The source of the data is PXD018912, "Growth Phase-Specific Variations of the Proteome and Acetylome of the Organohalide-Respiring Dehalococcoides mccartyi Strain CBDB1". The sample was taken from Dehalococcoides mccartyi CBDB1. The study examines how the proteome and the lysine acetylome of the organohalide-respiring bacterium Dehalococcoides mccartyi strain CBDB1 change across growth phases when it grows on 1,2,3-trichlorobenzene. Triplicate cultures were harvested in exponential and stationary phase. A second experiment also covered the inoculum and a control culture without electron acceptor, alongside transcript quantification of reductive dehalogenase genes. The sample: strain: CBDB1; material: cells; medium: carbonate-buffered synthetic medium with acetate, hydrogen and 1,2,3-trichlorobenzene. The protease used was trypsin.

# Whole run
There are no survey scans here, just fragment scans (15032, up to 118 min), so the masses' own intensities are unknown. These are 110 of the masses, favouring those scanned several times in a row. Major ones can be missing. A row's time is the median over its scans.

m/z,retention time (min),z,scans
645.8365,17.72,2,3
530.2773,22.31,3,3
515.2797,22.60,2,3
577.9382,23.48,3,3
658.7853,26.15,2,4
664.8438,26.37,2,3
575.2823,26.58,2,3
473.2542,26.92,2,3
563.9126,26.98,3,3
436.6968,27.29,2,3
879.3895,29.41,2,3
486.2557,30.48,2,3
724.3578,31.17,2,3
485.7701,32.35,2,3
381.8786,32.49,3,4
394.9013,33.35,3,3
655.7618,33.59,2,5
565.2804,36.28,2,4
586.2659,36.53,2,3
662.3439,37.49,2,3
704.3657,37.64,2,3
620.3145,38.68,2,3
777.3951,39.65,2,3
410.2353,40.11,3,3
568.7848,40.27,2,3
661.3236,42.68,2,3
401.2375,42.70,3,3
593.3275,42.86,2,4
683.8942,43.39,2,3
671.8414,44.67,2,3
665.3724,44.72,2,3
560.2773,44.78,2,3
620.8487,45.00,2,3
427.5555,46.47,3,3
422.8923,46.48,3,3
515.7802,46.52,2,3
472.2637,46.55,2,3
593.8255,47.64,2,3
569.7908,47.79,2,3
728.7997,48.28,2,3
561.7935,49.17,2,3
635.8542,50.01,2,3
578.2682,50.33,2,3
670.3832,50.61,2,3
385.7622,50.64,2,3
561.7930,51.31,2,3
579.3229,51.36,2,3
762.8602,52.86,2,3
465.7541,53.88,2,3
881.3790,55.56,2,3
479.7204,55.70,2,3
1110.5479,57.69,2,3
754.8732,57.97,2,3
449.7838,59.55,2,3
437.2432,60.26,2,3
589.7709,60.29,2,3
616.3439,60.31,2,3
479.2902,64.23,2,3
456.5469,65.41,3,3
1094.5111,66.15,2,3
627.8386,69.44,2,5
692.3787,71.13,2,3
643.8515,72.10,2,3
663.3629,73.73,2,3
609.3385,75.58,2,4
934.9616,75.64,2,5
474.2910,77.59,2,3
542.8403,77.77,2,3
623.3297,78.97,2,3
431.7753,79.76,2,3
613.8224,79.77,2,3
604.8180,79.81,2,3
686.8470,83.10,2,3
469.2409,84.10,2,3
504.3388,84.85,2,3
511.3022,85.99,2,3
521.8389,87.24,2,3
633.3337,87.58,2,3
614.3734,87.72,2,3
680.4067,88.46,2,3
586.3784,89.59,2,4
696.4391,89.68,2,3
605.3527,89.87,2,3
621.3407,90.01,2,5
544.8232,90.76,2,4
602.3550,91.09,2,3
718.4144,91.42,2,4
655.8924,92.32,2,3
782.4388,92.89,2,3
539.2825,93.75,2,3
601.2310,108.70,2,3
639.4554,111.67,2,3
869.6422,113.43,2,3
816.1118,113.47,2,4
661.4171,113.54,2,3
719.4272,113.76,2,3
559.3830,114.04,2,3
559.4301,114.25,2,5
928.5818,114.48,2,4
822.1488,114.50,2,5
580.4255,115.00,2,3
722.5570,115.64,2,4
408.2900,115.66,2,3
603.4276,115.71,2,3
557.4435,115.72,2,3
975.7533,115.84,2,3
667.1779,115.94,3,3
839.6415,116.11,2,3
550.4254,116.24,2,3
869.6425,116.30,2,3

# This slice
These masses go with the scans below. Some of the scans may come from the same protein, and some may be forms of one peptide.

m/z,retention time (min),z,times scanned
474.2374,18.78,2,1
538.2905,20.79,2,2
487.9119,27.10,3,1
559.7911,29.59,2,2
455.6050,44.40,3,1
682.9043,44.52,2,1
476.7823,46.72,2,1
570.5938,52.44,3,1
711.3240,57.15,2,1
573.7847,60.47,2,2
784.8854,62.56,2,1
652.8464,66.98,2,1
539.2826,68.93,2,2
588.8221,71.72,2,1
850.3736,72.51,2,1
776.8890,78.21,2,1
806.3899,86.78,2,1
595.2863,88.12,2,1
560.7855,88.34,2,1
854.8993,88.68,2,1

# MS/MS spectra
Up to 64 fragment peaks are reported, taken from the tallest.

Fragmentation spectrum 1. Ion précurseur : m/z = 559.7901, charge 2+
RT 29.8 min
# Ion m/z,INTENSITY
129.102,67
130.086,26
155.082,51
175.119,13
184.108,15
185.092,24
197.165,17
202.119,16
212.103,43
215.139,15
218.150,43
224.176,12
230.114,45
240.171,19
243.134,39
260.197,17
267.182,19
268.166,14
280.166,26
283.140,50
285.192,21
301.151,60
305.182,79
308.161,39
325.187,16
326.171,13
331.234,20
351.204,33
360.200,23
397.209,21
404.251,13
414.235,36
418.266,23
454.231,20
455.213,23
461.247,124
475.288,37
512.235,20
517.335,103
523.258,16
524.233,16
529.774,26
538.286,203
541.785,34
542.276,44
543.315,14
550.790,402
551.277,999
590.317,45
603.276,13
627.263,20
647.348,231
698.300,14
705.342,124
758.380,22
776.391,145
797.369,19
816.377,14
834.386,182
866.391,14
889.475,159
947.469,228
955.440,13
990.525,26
Labelled peaks:
- 218.150: y2 +AK
- 305.182: y3 +S
- 404.251: y4 +V
- 475.288: y5 +A
- 590.317: y6 +D
- 705.342: y7 +D
- 834.386: y8 +E
- 947.469: y9 +L
- 285.192: b2 +(carb)-KL
- 414.235: b3 +E
- 129.102: y1-H2O
- 130.086: y1-NH3
- 816.377: y8-H2O
- 267.182: b2-H2O
- 268.166: b2-NH3
- 397.209: b3-NH3
- 512.235: b4-NH3
- 627.263: b5-NH3
- 698.300: b6-NH3
- 797.369: b7-NH3
- 955.440: b9-NH3
- 551.277: parent-NH3++
- 215.139: internal LE-CO
- 243.134: internal LE
Ranking: {"(carb)-KLEDDAVSAK": "90%"}
Source protein: Twin-arginine translocation protein, TatA (tatA/E, A0A916NWA0)

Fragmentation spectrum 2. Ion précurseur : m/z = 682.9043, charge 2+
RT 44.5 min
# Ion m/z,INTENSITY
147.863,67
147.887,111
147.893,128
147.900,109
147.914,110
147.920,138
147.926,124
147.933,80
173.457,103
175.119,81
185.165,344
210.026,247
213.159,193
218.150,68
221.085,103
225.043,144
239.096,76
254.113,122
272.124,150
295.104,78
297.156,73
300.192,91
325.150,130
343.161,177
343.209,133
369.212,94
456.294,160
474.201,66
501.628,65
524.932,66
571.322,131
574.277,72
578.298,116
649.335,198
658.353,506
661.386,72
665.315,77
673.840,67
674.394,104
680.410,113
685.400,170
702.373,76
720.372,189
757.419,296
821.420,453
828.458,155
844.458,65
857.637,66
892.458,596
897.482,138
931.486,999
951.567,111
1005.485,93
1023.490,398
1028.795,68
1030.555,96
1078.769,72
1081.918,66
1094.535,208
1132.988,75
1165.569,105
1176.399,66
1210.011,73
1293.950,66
Labelled peaks:
- 175.119: y1 +R
- 685.400: y7
- 897.482: y9 +PD
- 680.410: b6
- 951.567: b9 +GTI
- 674.394: parent-NH3++
Ranking: {"VVLRPDGTIPAAR": "90%"}
Source protein: ATP phosphoribosyltransferase regulatory subunit (hisZ, Q3ZXL5)
Probable co-eluting peptide: EAAAMATAAAM(ox)AAAK, 2+, precursor 683.33. Ions: y2 218.150, b3 272.124, b4 343.161, b5 474.201, y6 578.298, y7 649.335, y8 720.372, y9 821.420, y10 892.458, y11 1023.490, y12 1094.535, y13 1165.569

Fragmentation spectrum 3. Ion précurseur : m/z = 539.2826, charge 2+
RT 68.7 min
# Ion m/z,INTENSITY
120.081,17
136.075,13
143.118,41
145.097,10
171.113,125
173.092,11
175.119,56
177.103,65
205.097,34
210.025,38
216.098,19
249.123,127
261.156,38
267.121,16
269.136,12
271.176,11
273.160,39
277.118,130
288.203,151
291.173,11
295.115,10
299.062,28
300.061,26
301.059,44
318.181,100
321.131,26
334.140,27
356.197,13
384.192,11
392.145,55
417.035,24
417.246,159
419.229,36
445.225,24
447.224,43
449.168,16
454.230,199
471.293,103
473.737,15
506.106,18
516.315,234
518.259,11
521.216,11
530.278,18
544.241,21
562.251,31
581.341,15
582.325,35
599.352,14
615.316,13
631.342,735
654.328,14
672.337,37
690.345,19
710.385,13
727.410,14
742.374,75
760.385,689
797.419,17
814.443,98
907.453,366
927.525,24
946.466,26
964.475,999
Labelled peaks:
- 175.119: y1 +R
- 288.203: y2 +L
- 417.246: y3 +E
- 516.315: y4 +V
- 631.342: y5 +D
- 760.385: y6 +E
- 907.453: y7 +F
- 454.230: y7++
- 964.475: y8 +G
- 171.113: b2 +LG
- 318.181: b3 +F
- 447.224: b4 +E
- 562.251: b5 +D
- 271.176: y2-NH3
- 742.374: y6-H2O
- 445.225: y7-H2O++
- 946.466: y8-H2O
- 473.737: y8-H2O++
- 544.241: b5-H2O
- 143.118: a2
- 419.229: a4
- 530.278: parent-H2O++
- 177.103: internal GF-CO
- 205.097: internal GF
- 249.123: internal FE-CO
- 277.118: internal FE
- 334.140: internal GFE
- 392.145: internal FED
- 449.168: internal GFED
- 120.081: imm(F)
Ranking: {"LGFEDVELR": "99%"}
Source protein: ATP phosphoribosyltransferase regulatory subunit (hisZ, Q3ZXL5)
Probable co-eluting peptide: ATGPYSLISQQPLGGK, 3+, precursor 539.63. Ions: b2 173.092, y3 261.156, y5 471.293, y6 599.352, b7 690.345, y7 727.410, y8 814.443, y9 927.525

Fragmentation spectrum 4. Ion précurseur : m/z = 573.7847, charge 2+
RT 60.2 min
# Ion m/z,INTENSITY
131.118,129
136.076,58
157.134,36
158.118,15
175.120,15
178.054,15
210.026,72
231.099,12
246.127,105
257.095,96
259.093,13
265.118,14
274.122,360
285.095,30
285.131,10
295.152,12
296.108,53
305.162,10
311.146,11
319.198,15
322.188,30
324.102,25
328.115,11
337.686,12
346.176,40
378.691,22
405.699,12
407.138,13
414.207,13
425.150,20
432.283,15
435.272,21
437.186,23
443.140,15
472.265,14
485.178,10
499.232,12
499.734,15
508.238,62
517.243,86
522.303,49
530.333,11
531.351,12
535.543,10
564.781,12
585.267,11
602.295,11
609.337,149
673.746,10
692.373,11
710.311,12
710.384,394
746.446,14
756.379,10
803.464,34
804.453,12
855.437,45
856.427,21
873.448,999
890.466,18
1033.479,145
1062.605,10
Labelled peaks:
- 175.120: y1 +R
- 322.188: y2 +F
- 435.272: y3 +I
- 522.303: y4 +S
- 609.337: y5 +S
- 710.384: y6 +T
- 873.448: y7 +Y
- 1033.479: y8 +C(cam)
- 517.243: y8++
- 274.122: b2 +LC(cam)
- 437.186: b3 +Y
- 305.162: y2-NH3
- 692.373: y6-H2O
- 855.437: y7-H2O
- 856.427: y7-NH3
- 508.238: y8-H2O++
- 246.127: a2
- 564.781: parent-H2O++
- 265.118: internal YT
- 296.108: internal C(cam)Y-CO
- 324.102: internal C(cam)Y
- 407.138: internal C(cam)YT-H2O
- 425.150: internal C(cam)YT
- 136.076: imm(Y)
Ranking: {"LC(cam)YTSSIFR": "99%"}
Source protein: ATP phosphoribosyltransferase regulatory subunit (hisZ, Q3ZXL5)

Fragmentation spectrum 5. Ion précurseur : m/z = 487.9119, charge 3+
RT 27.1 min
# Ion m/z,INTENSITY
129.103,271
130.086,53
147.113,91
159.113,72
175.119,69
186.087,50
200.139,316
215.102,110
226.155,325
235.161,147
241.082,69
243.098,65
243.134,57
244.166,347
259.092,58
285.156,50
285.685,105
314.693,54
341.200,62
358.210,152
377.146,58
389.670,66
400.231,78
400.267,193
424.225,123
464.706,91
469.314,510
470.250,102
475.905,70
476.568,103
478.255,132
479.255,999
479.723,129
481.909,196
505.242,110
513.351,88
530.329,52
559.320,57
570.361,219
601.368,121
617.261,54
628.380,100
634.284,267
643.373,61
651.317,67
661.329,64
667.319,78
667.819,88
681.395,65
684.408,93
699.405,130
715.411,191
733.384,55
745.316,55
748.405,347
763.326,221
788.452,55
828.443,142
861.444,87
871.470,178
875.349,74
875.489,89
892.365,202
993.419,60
Labelled peaks:
- 147.113: y1 +K
- 244.166: y2 +P
- 469.314: y4 +PK
- 235.161: y4++
- 570.361: y5 +T
- 285.685: y5++
- 699.405: y6 +E
- 828.443: y7 +E
- 667.319: y11++
- 505.242: b4
- 634.284: b5 +E
- 763.326: b6 +E
- 892.365: b7 +E
- 993.419: b8 +T
- 129.103: y1-H2O
- 130.086: y1-NH3
- 226.155: y2-H2O
- 681.395: y6-H2O
- 341.200: y6-H2O++
- 617.261: b5-NH3
- 745.316: b6-H2O
- 875.349: b7-NH3
- 481.909: parent-H2O+++
- 241.082: internal EE-H2O
- 259.092: internal EE
- 377.146: internal NDF
- 667.819: y11++ isotope
Ranking: {"KNDFEEETPKPK": "99%"}
Source protein: Twin-arginine translocation protein, TatA (tatA/E, A0A916NWA0)

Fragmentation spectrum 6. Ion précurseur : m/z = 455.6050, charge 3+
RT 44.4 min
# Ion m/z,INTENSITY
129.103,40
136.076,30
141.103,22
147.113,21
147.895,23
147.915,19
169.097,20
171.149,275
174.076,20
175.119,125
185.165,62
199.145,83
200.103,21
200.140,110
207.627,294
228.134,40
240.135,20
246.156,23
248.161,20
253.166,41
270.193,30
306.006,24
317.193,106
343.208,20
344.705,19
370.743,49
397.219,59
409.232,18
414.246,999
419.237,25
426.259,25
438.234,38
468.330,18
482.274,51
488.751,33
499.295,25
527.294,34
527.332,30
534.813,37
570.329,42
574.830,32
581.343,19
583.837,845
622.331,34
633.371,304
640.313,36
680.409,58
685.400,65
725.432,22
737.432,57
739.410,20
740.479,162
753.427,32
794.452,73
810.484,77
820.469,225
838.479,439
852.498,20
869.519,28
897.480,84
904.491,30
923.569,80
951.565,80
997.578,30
The same neutral mass as scan 2, in a different charge state and at about the same time. Shared peaks include scan 2's b6, b9, y1, y7 and y9.
Labelled peaks:
- 175.119: y1 +R
- 246.156: y2 +A
- 317.193: y3 +A
- 414.246: y4 +P
- 207.627: y4++
- 527.332: y5 +I
- 685.400: y7 +GT
- 897.480: y9 +PD
- 527.294: y10++ +R
- 583.837: y11++ +L
- 633.371: y12++ +V
- 199.145: b2 +VV
- 468.330: b4 +LR
- 680.409: b6 +PD
- 737.432: b7 +G
- 838.479: b8 +T
- 951.565: b9 +I
- 397.219: y4-NH3
- 574.830: y11-H2O++
- 820.469: b8-H2O
- 171.149: a2
- 810.484: a8
- 923.569: a9
- 141.103: internal PA-CO
- 169.097: internal PA
- 240.135: internal PAA
- 270.193: internal LR
- 482.274: internal LRPD
Ranking: {"VVLRPDGTIPAAR": "99%"}
Source protein: ATP phosphoribosyltransferase regulatory subunit (hisZ, Q3ZXL5)

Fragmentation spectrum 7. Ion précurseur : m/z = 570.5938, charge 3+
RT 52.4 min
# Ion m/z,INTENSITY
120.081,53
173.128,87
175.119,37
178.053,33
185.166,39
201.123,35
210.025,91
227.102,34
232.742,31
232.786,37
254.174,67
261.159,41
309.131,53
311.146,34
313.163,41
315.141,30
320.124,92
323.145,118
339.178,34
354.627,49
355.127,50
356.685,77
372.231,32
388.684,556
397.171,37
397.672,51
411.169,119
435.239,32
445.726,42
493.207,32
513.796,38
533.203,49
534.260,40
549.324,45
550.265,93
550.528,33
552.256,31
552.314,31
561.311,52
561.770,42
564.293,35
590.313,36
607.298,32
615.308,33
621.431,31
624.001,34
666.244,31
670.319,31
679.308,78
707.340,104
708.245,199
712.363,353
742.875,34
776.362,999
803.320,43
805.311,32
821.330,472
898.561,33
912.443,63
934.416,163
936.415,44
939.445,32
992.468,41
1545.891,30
Labelled peaks:
- 175.119: y1 +R
- 435.239: y3 +M(ox)L
- 550.265: y4 +D
- 679.308: y5 +E
- 776.362: y6 +P
- 388.684: y6++
- 708.245: b6
- 354.627: b6++
- 821.330: b7 +L
- 411.169: b7++
- 934.416: b8 +L
- 615.308: y5-CH4SO
- 712.363: y6-CH4SO
- 356.685: y6-CH4SO++
- 803.320: b7-H2O
- 227.102: internal PE
Ranking: {"C(cam)KGC(cam)SDLLPEDM(ox)LR": "99%"}
Source protein: ATP phosphoribosyltransferase regulatory subunit (hisZ, Q3ZXL5)

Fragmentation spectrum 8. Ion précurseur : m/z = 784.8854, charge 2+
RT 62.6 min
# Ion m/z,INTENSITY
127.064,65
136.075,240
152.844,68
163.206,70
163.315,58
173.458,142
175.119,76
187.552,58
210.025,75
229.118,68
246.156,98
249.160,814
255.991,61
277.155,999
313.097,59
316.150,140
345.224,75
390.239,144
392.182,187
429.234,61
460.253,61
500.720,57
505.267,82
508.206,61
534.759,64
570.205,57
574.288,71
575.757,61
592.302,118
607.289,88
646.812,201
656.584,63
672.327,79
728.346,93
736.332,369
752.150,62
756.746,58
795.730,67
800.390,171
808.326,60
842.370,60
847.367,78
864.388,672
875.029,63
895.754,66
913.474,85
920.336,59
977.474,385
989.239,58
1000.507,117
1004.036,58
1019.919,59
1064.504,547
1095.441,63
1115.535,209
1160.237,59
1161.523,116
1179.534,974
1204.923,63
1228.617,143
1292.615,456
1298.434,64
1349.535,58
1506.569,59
Labelled peaks:
- 175.119: y1 +R
- 246.156: y2 +A
- 345.224: y3 +V
- 460.253: y4 +D
- 607.289: y5 +M(ox)
- 736.332: y6 +E
- 864.388: y7 +Q
- 977.474: y8 +L
- 1064.504: y9 +S
- 1179.534: y10 +D
- 1292.615: y11 +I
- 646.812: y11++
- 728.346: y12++ +Y
- 277.155: b2 +LY
- 390.239: b3 +I
- 505.267: b4 +D
- 592.302: b5 +S
- 672.327: y6-CH4SO
- 800.390: y7-CH4SO
- 847.367: y7-NH3
- 913.474: y8-CH4SO
- 1000.507: y9-CH4SO
- 1115.535: y10-CH4SO
- 1161.523: y10-H2O
- 1228.617: y11-CH4SO
- 574.288: b5-H2O
- 249.160: a2
- 229.118: internal ID
- 316.150: internal IDS
- 392.182: internal YID
- 429.234: internal IDSL
- 136.075: imm(Y)
Ranking: {"LYIDSLQEM(ox)DVAR": "99%"}
Source protein: ATP phosphoribosyltransferase regulatory subunit (hisZ, Q3ZXL5)

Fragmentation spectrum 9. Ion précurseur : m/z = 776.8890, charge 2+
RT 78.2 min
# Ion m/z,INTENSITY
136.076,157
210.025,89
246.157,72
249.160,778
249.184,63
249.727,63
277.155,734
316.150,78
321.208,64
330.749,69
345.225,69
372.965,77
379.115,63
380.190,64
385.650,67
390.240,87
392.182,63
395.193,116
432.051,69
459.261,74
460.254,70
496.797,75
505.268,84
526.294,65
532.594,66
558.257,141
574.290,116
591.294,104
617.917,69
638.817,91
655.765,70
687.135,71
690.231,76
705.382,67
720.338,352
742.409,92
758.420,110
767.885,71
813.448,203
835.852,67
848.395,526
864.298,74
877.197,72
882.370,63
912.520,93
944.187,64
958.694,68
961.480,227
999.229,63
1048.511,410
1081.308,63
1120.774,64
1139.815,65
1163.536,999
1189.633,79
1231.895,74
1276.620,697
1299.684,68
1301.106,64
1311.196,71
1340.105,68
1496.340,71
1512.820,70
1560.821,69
Against scan 8, this peptide measures about 15.99 Da lighter. Recurring here: scan 8's b2, b3, b4, y2, y3 and y4. Moved by the same mass: scan 8's y5 to 591.294, y6 to 720.338, y7 to 848.395, y8 to 961.480, y9 to 1048.511.
Labelled peaks:
- 246.157: y2 +AR
- 345.225: y3 +V
- 460.254: y4 +D
- 591.294: y5 +M
- 720.338: y6 +E
- 848.395: y7 +Q
- 961.480: y8 +L
- 1048.511: y9 +S
- 1163.536: y10 +D
- 1276.620: y11 +I
- 638.817: y11++
- 277.155: b2 +LY
- 390.240: b3 +I
- 505.268: b4 +D
- 705.382: b6 +SL
- 574.290: b5-H2O
- 249.160: a2
- 767.885: parent-H2O++
- 316.150: internal IDS
- 392.182: internal YID
- 136.076: imm(Y)
Ranking: {"LYIDSLQEMDVAR": "99%"}
Source protein: ATP phosphoribosyltransferase regulatory subunit (hisZ, Q3ZXL5)

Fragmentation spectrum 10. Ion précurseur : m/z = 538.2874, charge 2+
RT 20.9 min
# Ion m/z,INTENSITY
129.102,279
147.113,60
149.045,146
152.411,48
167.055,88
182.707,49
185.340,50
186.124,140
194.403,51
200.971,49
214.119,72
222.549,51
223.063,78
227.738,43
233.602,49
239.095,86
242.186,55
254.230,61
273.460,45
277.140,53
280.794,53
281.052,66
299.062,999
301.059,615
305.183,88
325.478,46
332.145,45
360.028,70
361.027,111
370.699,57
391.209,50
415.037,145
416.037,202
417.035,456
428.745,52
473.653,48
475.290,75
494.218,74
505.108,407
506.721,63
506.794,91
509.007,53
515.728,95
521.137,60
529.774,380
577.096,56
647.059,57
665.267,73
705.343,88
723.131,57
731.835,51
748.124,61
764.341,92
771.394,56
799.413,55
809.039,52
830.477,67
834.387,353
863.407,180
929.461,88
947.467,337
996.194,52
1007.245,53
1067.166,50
Against scan 1, the neutral mass is about 43.01 Da lighter. The peaks in common include that scan's y3, y5, y7, y8 and y9. Shifted by that mass: that scan's b2 to 242.186.
Labelled peaks:
- 147.113: y1 +K
- 305.183: y3 +SA
- 475.290: y5 +AV
- 705.343: y7 +DD
- 834.387: y8 +E
- 947.467: y9 +L
- 242.186: b2 +KL
- 771.394: b7
- 929.461: b9 +SA
- 129.102: y1-H2O
- 529.774: parent-NH3++
Ranking: {"KLEDDAVSAK": "80%"}
Source protein: Twin-arginine translocation protein, TatA (tatA/E, A0A916NWA0), if the peptide is right

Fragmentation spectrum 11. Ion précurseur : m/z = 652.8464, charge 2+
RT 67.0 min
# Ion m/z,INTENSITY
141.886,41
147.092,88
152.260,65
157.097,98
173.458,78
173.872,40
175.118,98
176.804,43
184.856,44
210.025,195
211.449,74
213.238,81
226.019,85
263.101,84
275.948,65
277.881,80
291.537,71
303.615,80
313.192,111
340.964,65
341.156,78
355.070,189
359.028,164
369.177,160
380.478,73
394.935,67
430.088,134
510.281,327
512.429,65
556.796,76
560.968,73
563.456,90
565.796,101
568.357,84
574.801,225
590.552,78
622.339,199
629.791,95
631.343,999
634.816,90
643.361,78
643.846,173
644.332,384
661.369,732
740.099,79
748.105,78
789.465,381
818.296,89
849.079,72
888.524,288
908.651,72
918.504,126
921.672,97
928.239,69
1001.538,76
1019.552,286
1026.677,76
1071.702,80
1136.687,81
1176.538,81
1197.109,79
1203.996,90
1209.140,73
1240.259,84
Labelled peaks:
- 175.118: y1 +R
- 661.369: y5
- 789.465: y6 +K
- 918.504: y7 +E
- 1019.552: y8 +T
- 510.281: y8++
- 574.801: y9++ +E
- 157.097: b1 +(carb)-L
- 644.332: b5
- 565.796: b9++
- 643.361: y5-H2O
- 1001.538: y8-H2O
- 369.177: b3-H2O
- 643.846: parent-H2O++
Ranking: {"(carb)-LETEKPELFR": "90%"}
Source protein: ATP phosphoribosyltransferase regulatory subunit (hisZ, Q3ZXL5)

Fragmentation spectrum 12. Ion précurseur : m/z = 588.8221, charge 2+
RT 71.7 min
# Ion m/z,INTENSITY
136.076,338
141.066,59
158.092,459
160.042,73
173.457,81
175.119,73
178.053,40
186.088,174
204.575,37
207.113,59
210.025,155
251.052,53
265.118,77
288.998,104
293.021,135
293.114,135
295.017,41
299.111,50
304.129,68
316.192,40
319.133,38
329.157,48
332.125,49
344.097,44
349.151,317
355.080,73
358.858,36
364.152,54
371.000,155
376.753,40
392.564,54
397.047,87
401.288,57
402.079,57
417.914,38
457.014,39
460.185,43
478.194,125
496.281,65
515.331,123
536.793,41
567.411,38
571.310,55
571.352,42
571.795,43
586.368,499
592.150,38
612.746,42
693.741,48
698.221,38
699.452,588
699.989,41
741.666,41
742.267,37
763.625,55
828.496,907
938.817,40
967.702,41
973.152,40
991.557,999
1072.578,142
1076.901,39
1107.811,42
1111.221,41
Labelled peaks:
- 175.119: y1 +R
- 401.288: y3 +LI
- 515.331: y4 +N
- 586.368: y5 +A
- 699.452: y6 +I
- 828.496: y7 +E
- 991.557: y8 +Y
- 496.281: y8++
- 186.088: b2 +NA
- 349.151: b3 +Y
- 478.194: b4 +E
- 332.125: b3-NH3
- 460.185: b4-H2O
- 158.092: a2
- 265.118: internal YE-CO
- 293.114: internal YE
- 364.152: internal AYE
- 136.076: imm(Y)
Ranking: {"NAYEIANLIR": "99%"}
Source protein: ATP phosphoribosyltransferase regulatory subunit (hisZ, Q3ZXL5)

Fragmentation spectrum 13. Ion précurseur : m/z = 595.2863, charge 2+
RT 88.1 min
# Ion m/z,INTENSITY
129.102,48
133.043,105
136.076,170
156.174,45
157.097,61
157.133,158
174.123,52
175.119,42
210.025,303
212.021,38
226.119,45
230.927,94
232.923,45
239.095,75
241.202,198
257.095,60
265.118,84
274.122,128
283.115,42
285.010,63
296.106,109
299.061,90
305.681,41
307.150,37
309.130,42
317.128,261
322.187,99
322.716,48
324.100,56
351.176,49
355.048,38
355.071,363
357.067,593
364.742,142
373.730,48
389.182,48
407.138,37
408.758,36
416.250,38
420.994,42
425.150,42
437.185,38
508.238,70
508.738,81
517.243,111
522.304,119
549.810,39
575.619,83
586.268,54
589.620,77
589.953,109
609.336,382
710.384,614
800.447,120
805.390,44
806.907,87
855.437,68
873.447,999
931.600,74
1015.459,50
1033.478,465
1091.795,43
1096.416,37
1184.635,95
Compared with scan 4, this peptide measures about 43.00 Da heavier. Shared peaks include that scan's y1, y2, y4, y5, y6, y7, y8 and y8++. Shifted by that mass: scan 4's b2 to 317.128.
Labelled peaks:
- 175.119: y1 +R
- 322.187: y2 +F
- 522.304: y4 +SI
- 609.336: y5 +S
- 710.384: y6 +T
- 873.447: y7 +Y
- 1033.478: y8 +C(cam)
- 517.243: y8++
- 157.097: b1 +(carb)-L
- 317.128: b2 +C(cam)
- 1015.459: b8
- 855.437: y7-H2O
- 508.238: y8-H2O++
- 129.102: a1
- 265.118: internal YT
- 296.106: internal C(cam)Y-CO
- 324.100: internal C(cam)Y
- 407.138: internal C(cam)YT-H2O
- 425.150: internal C(cam)YT
- 133.043: imm(C(cam))
- 136.076: imm(Y)
- 508.738: y8-H2O++ isotope
Ranking: {"(carb)-LC(cam)YTSSIFR": "85%"}
Source protein: ATP phosphoribosyltransferase regulatory subunit (hisZ, Q3ZXL5)

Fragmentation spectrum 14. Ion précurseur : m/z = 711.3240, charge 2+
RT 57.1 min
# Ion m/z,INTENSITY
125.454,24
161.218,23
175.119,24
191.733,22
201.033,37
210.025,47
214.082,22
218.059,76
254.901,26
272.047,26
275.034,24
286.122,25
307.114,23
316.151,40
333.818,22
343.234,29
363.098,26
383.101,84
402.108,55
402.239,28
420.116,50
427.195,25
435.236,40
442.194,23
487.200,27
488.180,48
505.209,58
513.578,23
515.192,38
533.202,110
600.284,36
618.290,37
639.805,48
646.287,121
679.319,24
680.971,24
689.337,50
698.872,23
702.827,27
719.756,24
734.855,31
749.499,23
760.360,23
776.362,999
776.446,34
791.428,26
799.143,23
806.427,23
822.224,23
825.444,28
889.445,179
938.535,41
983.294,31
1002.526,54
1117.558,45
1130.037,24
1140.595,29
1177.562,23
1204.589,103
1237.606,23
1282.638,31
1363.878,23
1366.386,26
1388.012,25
Relative to scan 7, this peptide measures about 288.13 Da lighter. Recurring here: scan 7's y1, y3 and y6. Moved by the same mass: scan 7's b6 to 420.116 (b4 here), b7 to 533.202 (b5 here), b8 to 646.287 (b6 here).
Labelled peaks:
- 175.119: y1 +R
- 435.236: y3 +M(ox)L
- 776.362: y6 +PED
- 889.445: y7 +L
- 1002.526: y8 +L
- 1117.558: y9 +D
- 1204.589: y10 +S
- 218.059: b2 +GC(cam)
- 420.116: b4 +SD
- 533.202: b5 +L
- 646.287: b6 +L
- 825.444: y7-CH4SO
- 938.535: y8-CH4SO
- 1140.595: y10-CH4SO
- 402.108: b4-H2O
- 515.192: b5-H2O
- 505.209: a5
- 618.290: a6
- 316.151: internal SDL
- 363.098: internal C(cam)SD
Ranking: {"GC(cam)SDLLPEDM(ox)LR": "99%"}
Source protein: ATP phosphoribosyltransferase regulatory subunit (hisZ, Q3ZXL5)

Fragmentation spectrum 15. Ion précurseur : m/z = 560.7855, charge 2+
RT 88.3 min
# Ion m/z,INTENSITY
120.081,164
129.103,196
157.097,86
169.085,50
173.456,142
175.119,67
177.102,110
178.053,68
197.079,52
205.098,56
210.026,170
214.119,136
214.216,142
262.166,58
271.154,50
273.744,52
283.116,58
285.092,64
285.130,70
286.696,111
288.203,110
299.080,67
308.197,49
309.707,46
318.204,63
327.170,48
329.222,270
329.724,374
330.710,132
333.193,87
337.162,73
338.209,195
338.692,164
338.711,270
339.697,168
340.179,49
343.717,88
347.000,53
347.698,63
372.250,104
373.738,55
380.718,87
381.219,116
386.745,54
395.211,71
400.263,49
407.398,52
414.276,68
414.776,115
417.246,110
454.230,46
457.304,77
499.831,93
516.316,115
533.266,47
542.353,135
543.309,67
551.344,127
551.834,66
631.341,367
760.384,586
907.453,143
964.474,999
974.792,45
Relative to scan 3, this peptide measures about 43.01 Da heavier. Recurring here: scan 3's y2, y3, y4, y5, y6, y7, y7++ and y8. Moved by the same mass: scan 3's b2 to 214.119.
Labelled peaks:
- 175.119: y1 +R
- 288.203: y2 +L
- 417.246: y3 +E
- 516.316: y4 +V
- 631.341: y5 +D
- 760.384: y6 +E
- 907.453: y7 +F
- 454.230: y7++
- 964.474: y8 +G
- 157.097: b1 +(carb)-L
- 214.119: b2 +G
- 129.103: a1
- 333.193: a3
- 120.081: imm(F)
Ranking: {"(carb)-LGFEDVELR": "85%"}
Source protein: ATP phosphoribosyltransferase regulatory subunit (hisZ, Q3ZXL5)

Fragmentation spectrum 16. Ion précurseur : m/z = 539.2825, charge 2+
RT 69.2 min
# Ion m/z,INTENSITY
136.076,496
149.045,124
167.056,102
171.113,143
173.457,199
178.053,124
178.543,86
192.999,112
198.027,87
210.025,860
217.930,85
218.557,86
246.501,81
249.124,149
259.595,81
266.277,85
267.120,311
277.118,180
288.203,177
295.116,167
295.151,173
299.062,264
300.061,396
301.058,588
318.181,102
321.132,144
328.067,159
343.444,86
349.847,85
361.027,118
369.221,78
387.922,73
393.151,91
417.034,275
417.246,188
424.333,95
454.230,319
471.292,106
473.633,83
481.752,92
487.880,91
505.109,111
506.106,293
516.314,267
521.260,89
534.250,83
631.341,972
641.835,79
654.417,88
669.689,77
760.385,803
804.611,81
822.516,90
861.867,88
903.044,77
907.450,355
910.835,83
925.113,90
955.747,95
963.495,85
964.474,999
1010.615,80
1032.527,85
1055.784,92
The same precursor as scan 3. Shared peaks include scan 3's y2, y3, y4, y5, y6, y7, y7++ and y8.
Labelled peaks:
- 288.203: y2 +LR
- 417.246: y3 +E
- 516.314: y4 +V
- 631.341: y5 +D
- 760.385: y6 +E
- 907.450: y7 +F
- 454.230: y7++
- 964.474: y8 +G
- 171.113: b2 +LG
- 318.181: b3 +F
Ranking: {"LGFEDVELR": "99%"}
Source protein: ATP phosphoribosyltransferase regulatory subunit (hisZ, Q3ZXL5)

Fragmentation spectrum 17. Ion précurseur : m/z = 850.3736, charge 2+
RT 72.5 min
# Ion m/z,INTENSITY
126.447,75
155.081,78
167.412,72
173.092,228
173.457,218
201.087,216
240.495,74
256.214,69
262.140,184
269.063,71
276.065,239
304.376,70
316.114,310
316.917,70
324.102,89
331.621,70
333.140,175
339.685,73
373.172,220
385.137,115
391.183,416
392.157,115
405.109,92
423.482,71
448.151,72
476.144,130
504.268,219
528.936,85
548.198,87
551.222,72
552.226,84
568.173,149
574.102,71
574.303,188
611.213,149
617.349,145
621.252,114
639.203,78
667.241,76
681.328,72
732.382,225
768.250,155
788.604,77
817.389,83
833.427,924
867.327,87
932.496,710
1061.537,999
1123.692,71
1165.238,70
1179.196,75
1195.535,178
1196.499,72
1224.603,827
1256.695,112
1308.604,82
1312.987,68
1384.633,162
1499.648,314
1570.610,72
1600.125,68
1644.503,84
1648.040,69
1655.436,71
Labelled peaks:
- 262.140: y2 +DK
- 391.183: y3 +E
- 504.268: y4 +I
- 617.349: y5 +L
- 732.382: y6 +D
- 833.427: y7 +T
- 932.496: y8 +V
- 1061.537: y9 +E
- 1224.603: y10 +Y
- 1384.633: y11 +C(cam)
- 1499.648: y12 +D
- 201.087: b2 +AE
- 316.114: b3 +D
- 476.144: b4 +C(cam)
- 639.203: b5 +Y
- 768.250: b6 +E
- 867.327: b7 +V
- 373.172: y3-H2O
- 173.092: a2
- 448.151: a4
- 611.213: a5
- 276.065: internal DC(cam)
- 324.102: internal C(cam)Y
- 405.109: internal EDC(cam)
- 568.173: internal EDC(cam)Y
Ranking: {"AEDC(cam)YEVTDLIEDK": "99%"}
Source protein: ATP phosphoribosyltransferase regulatory subunit (hisZ, Q3ZXL5)

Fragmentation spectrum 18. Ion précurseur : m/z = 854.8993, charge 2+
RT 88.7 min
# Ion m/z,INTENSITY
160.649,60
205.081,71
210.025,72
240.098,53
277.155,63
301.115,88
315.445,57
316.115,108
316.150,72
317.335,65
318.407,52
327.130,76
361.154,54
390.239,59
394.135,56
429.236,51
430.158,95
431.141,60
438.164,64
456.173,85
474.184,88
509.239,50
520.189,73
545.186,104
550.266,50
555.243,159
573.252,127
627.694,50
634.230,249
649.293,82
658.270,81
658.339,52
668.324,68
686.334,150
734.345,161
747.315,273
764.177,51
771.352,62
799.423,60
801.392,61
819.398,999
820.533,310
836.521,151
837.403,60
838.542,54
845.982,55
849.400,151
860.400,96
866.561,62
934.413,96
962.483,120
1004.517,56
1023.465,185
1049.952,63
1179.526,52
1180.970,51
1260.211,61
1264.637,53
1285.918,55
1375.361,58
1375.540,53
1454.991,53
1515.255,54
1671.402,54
Labelled peaks:
- 205.081: y2 +DA
- 520.189: y5 +GEE
- 634.230: y6 +N
- 747.315: y7 +L
- 860.400: y8 +L
- 1023.465: y9 +Y
- 474.184: b4
- 573.252: b5 +V
- 686.334: b6 +I
- 849.400: b7 +Y
- 962.483: b8 +L
- 316.115: y3-H2O
- 240.098: b2-H2O
- 327.130: b3-H2O
- 456.173: b4-H2O
- 555.243: b5-H2O
- 668.324: b6-H2O
- 658.339: a6
- 301.115: internal NGE
- 316.150: internal SEV
- 390.239: internal IYL
- 429.236: internal SEVI
- 430.158: internal NGEE
- 431.141: internal GEED
Ranking: {"EQSEVIYLLNGEEDA": "99%"}
Source protein: ATP phosphoribosyltransferase regulatory subunit (hisZ, Q3ZXL5)

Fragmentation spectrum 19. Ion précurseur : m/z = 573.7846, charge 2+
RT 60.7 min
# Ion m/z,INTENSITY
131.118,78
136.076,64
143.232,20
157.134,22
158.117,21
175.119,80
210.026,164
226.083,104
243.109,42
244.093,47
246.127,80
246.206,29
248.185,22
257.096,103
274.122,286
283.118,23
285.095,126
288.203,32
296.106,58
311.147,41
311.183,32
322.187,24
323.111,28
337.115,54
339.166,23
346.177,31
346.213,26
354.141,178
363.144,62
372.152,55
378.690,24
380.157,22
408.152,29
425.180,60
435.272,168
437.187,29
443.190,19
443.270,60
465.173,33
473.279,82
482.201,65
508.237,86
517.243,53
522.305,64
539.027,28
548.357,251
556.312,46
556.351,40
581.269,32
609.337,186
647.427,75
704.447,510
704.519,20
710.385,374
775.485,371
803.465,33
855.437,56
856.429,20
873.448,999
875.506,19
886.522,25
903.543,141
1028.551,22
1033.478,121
The same precursor as scan 4. Recurring here: scan 4's y2, y3, y4, y5, y6, y7, y8 and y8++.
Labelled peaks:
- 175.119: y1 +R
- 322.187: y2 +F
- 435.272: y3 +I
- 522.305: y4 +S
- 609.337: y5 +S
- 710.385: y6 +T
- 873.448: y7 +Y
- 1033.478: y8 +C(cam)
- 517.243: y8++
- 274.122: b2 +LC(cam)
- 437.187: b3 +Y
- 855.437: y7-H2O
- 856.429: y7-NH3
- 508.237: y8-H2O++
- 246.127: a2
- 136.076: imm(Y)
Ranking: {"LC(cam)YTSSIFR": "99%"}
Source protein: ATP phosphoribosyltransferase regulatory subunit (hisZ, Q3ZXL5)
Probable co-eluting peptide: ENQAGVLFIR, 2+, precursor 573.82. Ions: b2 244.093, y2 288.203, b3 372.152, b4 443.190, y4 548.357, y5 647.427, y6 704.447, y7 775.485, y8 903.543

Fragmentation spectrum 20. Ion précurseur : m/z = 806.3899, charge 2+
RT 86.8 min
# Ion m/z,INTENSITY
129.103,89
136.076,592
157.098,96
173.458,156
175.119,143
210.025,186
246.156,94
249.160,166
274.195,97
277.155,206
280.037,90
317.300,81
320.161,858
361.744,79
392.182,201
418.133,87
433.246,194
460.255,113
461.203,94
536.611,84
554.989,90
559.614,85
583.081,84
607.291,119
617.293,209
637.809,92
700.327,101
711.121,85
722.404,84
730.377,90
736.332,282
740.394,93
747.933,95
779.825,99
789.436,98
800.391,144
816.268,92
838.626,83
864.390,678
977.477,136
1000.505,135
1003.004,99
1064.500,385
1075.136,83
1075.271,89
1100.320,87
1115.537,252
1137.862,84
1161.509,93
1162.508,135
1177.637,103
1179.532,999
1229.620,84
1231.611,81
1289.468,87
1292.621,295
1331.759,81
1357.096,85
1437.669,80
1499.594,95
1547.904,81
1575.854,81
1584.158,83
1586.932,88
Compared with scan 8, the neutral mass is about 43.01 Da heavier. Shared peaks include scan 8's y4, y5, y6, y7, y8, y9, y10 and y11. Shifted by that mass: scan 8's b2 to 320.161, b3 to 433.246.
Labelled peaks:
- 175.119: y1 +R
- 246.156: y2 +A
- 460.255: y4 +DV
- 607.291: y5 +M(ox)
- 736.332: y6 +E
- 864.390: y7 +Q
- 977.477: y8 +L
- 1064.500: y9 +S
- 1179.532: y10 +D
- 1292.621: y11 +I
- 157.098: b1 +(carb)-L
- 320.161: b2 +Y
- 433.246: b3 +I
- 1437.669: b12
- 800.391: y7-CH4SO
- 1000.505: y9-CH4SO
- 1115.537: y10-CH4SO
- 1161.509: y10-H2O
- 1162.508: y10-NH3
- 637.809: y11-H2O++
- 617.293: b5-H2O
- 730.377: b6-H2O
- 129.103: a1
- 249.160: internal YI-CO
- 277.155: internal YI
- 392.182: internal YID
- 136.076: imm(Y)
Ranking: {"(carb)-LYIDSLQEM(ox)DVAR": "90%"}
Source protein: ATP phosphoribosyltransferase regulatory subunit (hisZ, Q3ZXL5)

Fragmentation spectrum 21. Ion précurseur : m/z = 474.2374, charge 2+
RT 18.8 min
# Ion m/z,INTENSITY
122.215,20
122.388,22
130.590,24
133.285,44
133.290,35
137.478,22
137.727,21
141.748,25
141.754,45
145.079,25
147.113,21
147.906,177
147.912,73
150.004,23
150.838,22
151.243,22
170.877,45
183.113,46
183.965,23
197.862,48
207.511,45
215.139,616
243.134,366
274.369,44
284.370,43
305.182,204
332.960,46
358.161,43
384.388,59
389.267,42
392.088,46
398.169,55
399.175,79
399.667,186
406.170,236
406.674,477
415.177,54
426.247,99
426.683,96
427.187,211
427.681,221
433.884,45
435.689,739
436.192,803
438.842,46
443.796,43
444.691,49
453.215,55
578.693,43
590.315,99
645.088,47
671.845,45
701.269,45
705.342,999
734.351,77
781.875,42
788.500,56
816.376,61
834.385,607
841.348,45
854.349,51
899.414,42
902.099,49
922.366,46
Relative to scan 1, this peptide measures about 171.11 Da lighter. Recurring here: scan 1's y3, y6, y7 and y8. Shifted by that mass: scan 1's b3 to 243.134 (b2 here).
Labelled peaks:
- 147.113: y1 +K
- 305.182: y3 +SA
- 590.315: y6 +DAV
- 705.342: y7 +D
- 834.385: y8 +E
- 243.134: b2 +LE
- 358.161: b3 +D
- 816.376: y8-H2O
- 215.139: a2
Ranking: {"LEDDAVSAK": "65%"}
Source protein: Twin-arginine translocation protein, TatA (tatA/E, A0A916NWA0), if the peptide is right

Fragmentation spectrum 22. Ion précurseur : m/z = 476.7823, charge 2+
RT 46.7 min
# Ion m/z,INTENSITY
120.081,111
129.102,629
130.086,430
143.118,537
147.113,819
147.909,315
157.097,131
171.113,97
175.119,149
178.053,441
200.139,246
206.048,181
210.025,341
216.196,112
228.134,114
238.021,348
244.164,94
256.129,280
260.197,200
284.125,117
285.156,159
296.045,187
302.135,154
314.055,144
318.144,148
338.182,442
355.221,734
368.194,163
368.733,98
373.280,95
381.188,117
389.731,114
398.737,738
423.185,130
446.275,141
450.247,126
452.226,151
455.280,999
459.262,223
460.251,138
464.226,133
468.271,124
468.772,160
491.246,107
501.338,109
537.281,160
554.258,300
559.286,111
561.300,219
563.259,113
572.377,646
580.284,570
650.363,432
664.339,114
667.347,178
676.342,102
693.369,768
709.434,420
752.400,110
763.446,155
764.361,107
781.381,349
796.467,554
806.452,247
Labelled peaks:
- 147.113: y1 +K
- 260.197: y2 +I
- 373.280: y3 +L
- 501.338: y4 +Q
- 572.377: y5 +A
- 709.434: y6 +H
- 355.221: y6++
- 796.467: y7 +S
- 398.737: y7++
- 157.097: b1 +(carb)-L
- 381.188: b3 +SH
- 452.226: b4 +A
- 580.284: b5 +Q
- 693.369: b6 +L
- 806.452: b7 +I
- 130.086: y1-NH3
- 389.731: y7-H2O++
- 563.259: b5-NH3
- 676.342: b6-NH3
- 338.182: b6-H2O++
- 129.102: a1
- 468.271: parent-NH3++
- 450.247: internal HAQL
Ranking: {"(carb)-LSHAQLIK": "85%"}
Source protein: ATP phosphoribosyltransferase regulatory subunit (hisZ, Q3ZXL5)

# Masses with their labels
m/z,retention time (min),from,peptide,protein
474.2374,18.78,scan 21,LEDDAVSAK (uncertain),"tatA/E, if the peptide is right"
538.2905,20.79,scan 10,KLEDDAVSAK (uncertain),"tatA/E, if the peptide is right"
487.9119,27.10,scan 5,KNDFEEETPKPK,tatA/E
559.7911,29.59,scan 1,(carb)-KLEDDAVSAK,tatA/E
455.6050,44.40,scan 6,VVLRPDGTIPAAR,hisZ
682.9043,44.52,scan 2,VVLRPDGTIPAAR,hisZ
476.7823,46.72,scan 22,(carb)-LSHAQLIK,hisZ
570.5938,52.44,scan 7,C(cam)KGC(cam)SDLLPEDM(ox)LR,hisZ
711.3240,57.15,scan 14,GC(cam)SDLLPEDM(ox)LR,hisZ
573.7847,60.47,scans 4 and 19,LC(cam)YTSSIFR,hisZ
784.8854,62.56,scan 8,LYIDSLQEM(ox)DVAR,hisZ
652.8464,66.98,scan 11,(carb)-LETEKPELFR,hisZ
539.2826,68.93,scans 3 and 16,LGFEDVELR,hisZ
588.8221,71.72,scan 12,NAYEIANLIR,hisZ
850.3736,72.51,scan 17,AEDC(cam)YEVTDLIEDK,hisZ
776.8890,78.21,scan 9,LYIDSLQEMDVAR,hisZ
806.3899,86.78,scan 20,(carb)-LYIDSLQEM(ox)DVAR,hisZ
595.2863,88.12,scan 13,(carb)-LC(cam)YTSSIFR,hisZ
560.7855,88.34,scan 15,(carb)-LGFEDVELR,hisZ
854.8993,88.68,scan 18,EQSEVIYLLNGEEDA,hisZ

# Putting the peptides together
- Scans 1 and 5: 2 peptides of Twin-arginine translocation protein, TatA (tatA/E, A0A916NWA0). These scans cover residues 42-53 and 57-66 of its 78 residues. Scans 10 and 21 may belong here too.
- Scans 2, 3, 4, 6, 7, 8, 9, 11, 12, 13, 14, 15, 16, 17, 18, 19, 20 and 22: 11 peptides of ATP phosphoribosyltransferase regulatory subunit (hisZ, Q3ZXL5). These scans cover residues 5-18, 77-111, 152-168, 199-208, 344-353, 379-392 and 398-412 of its 412 residues.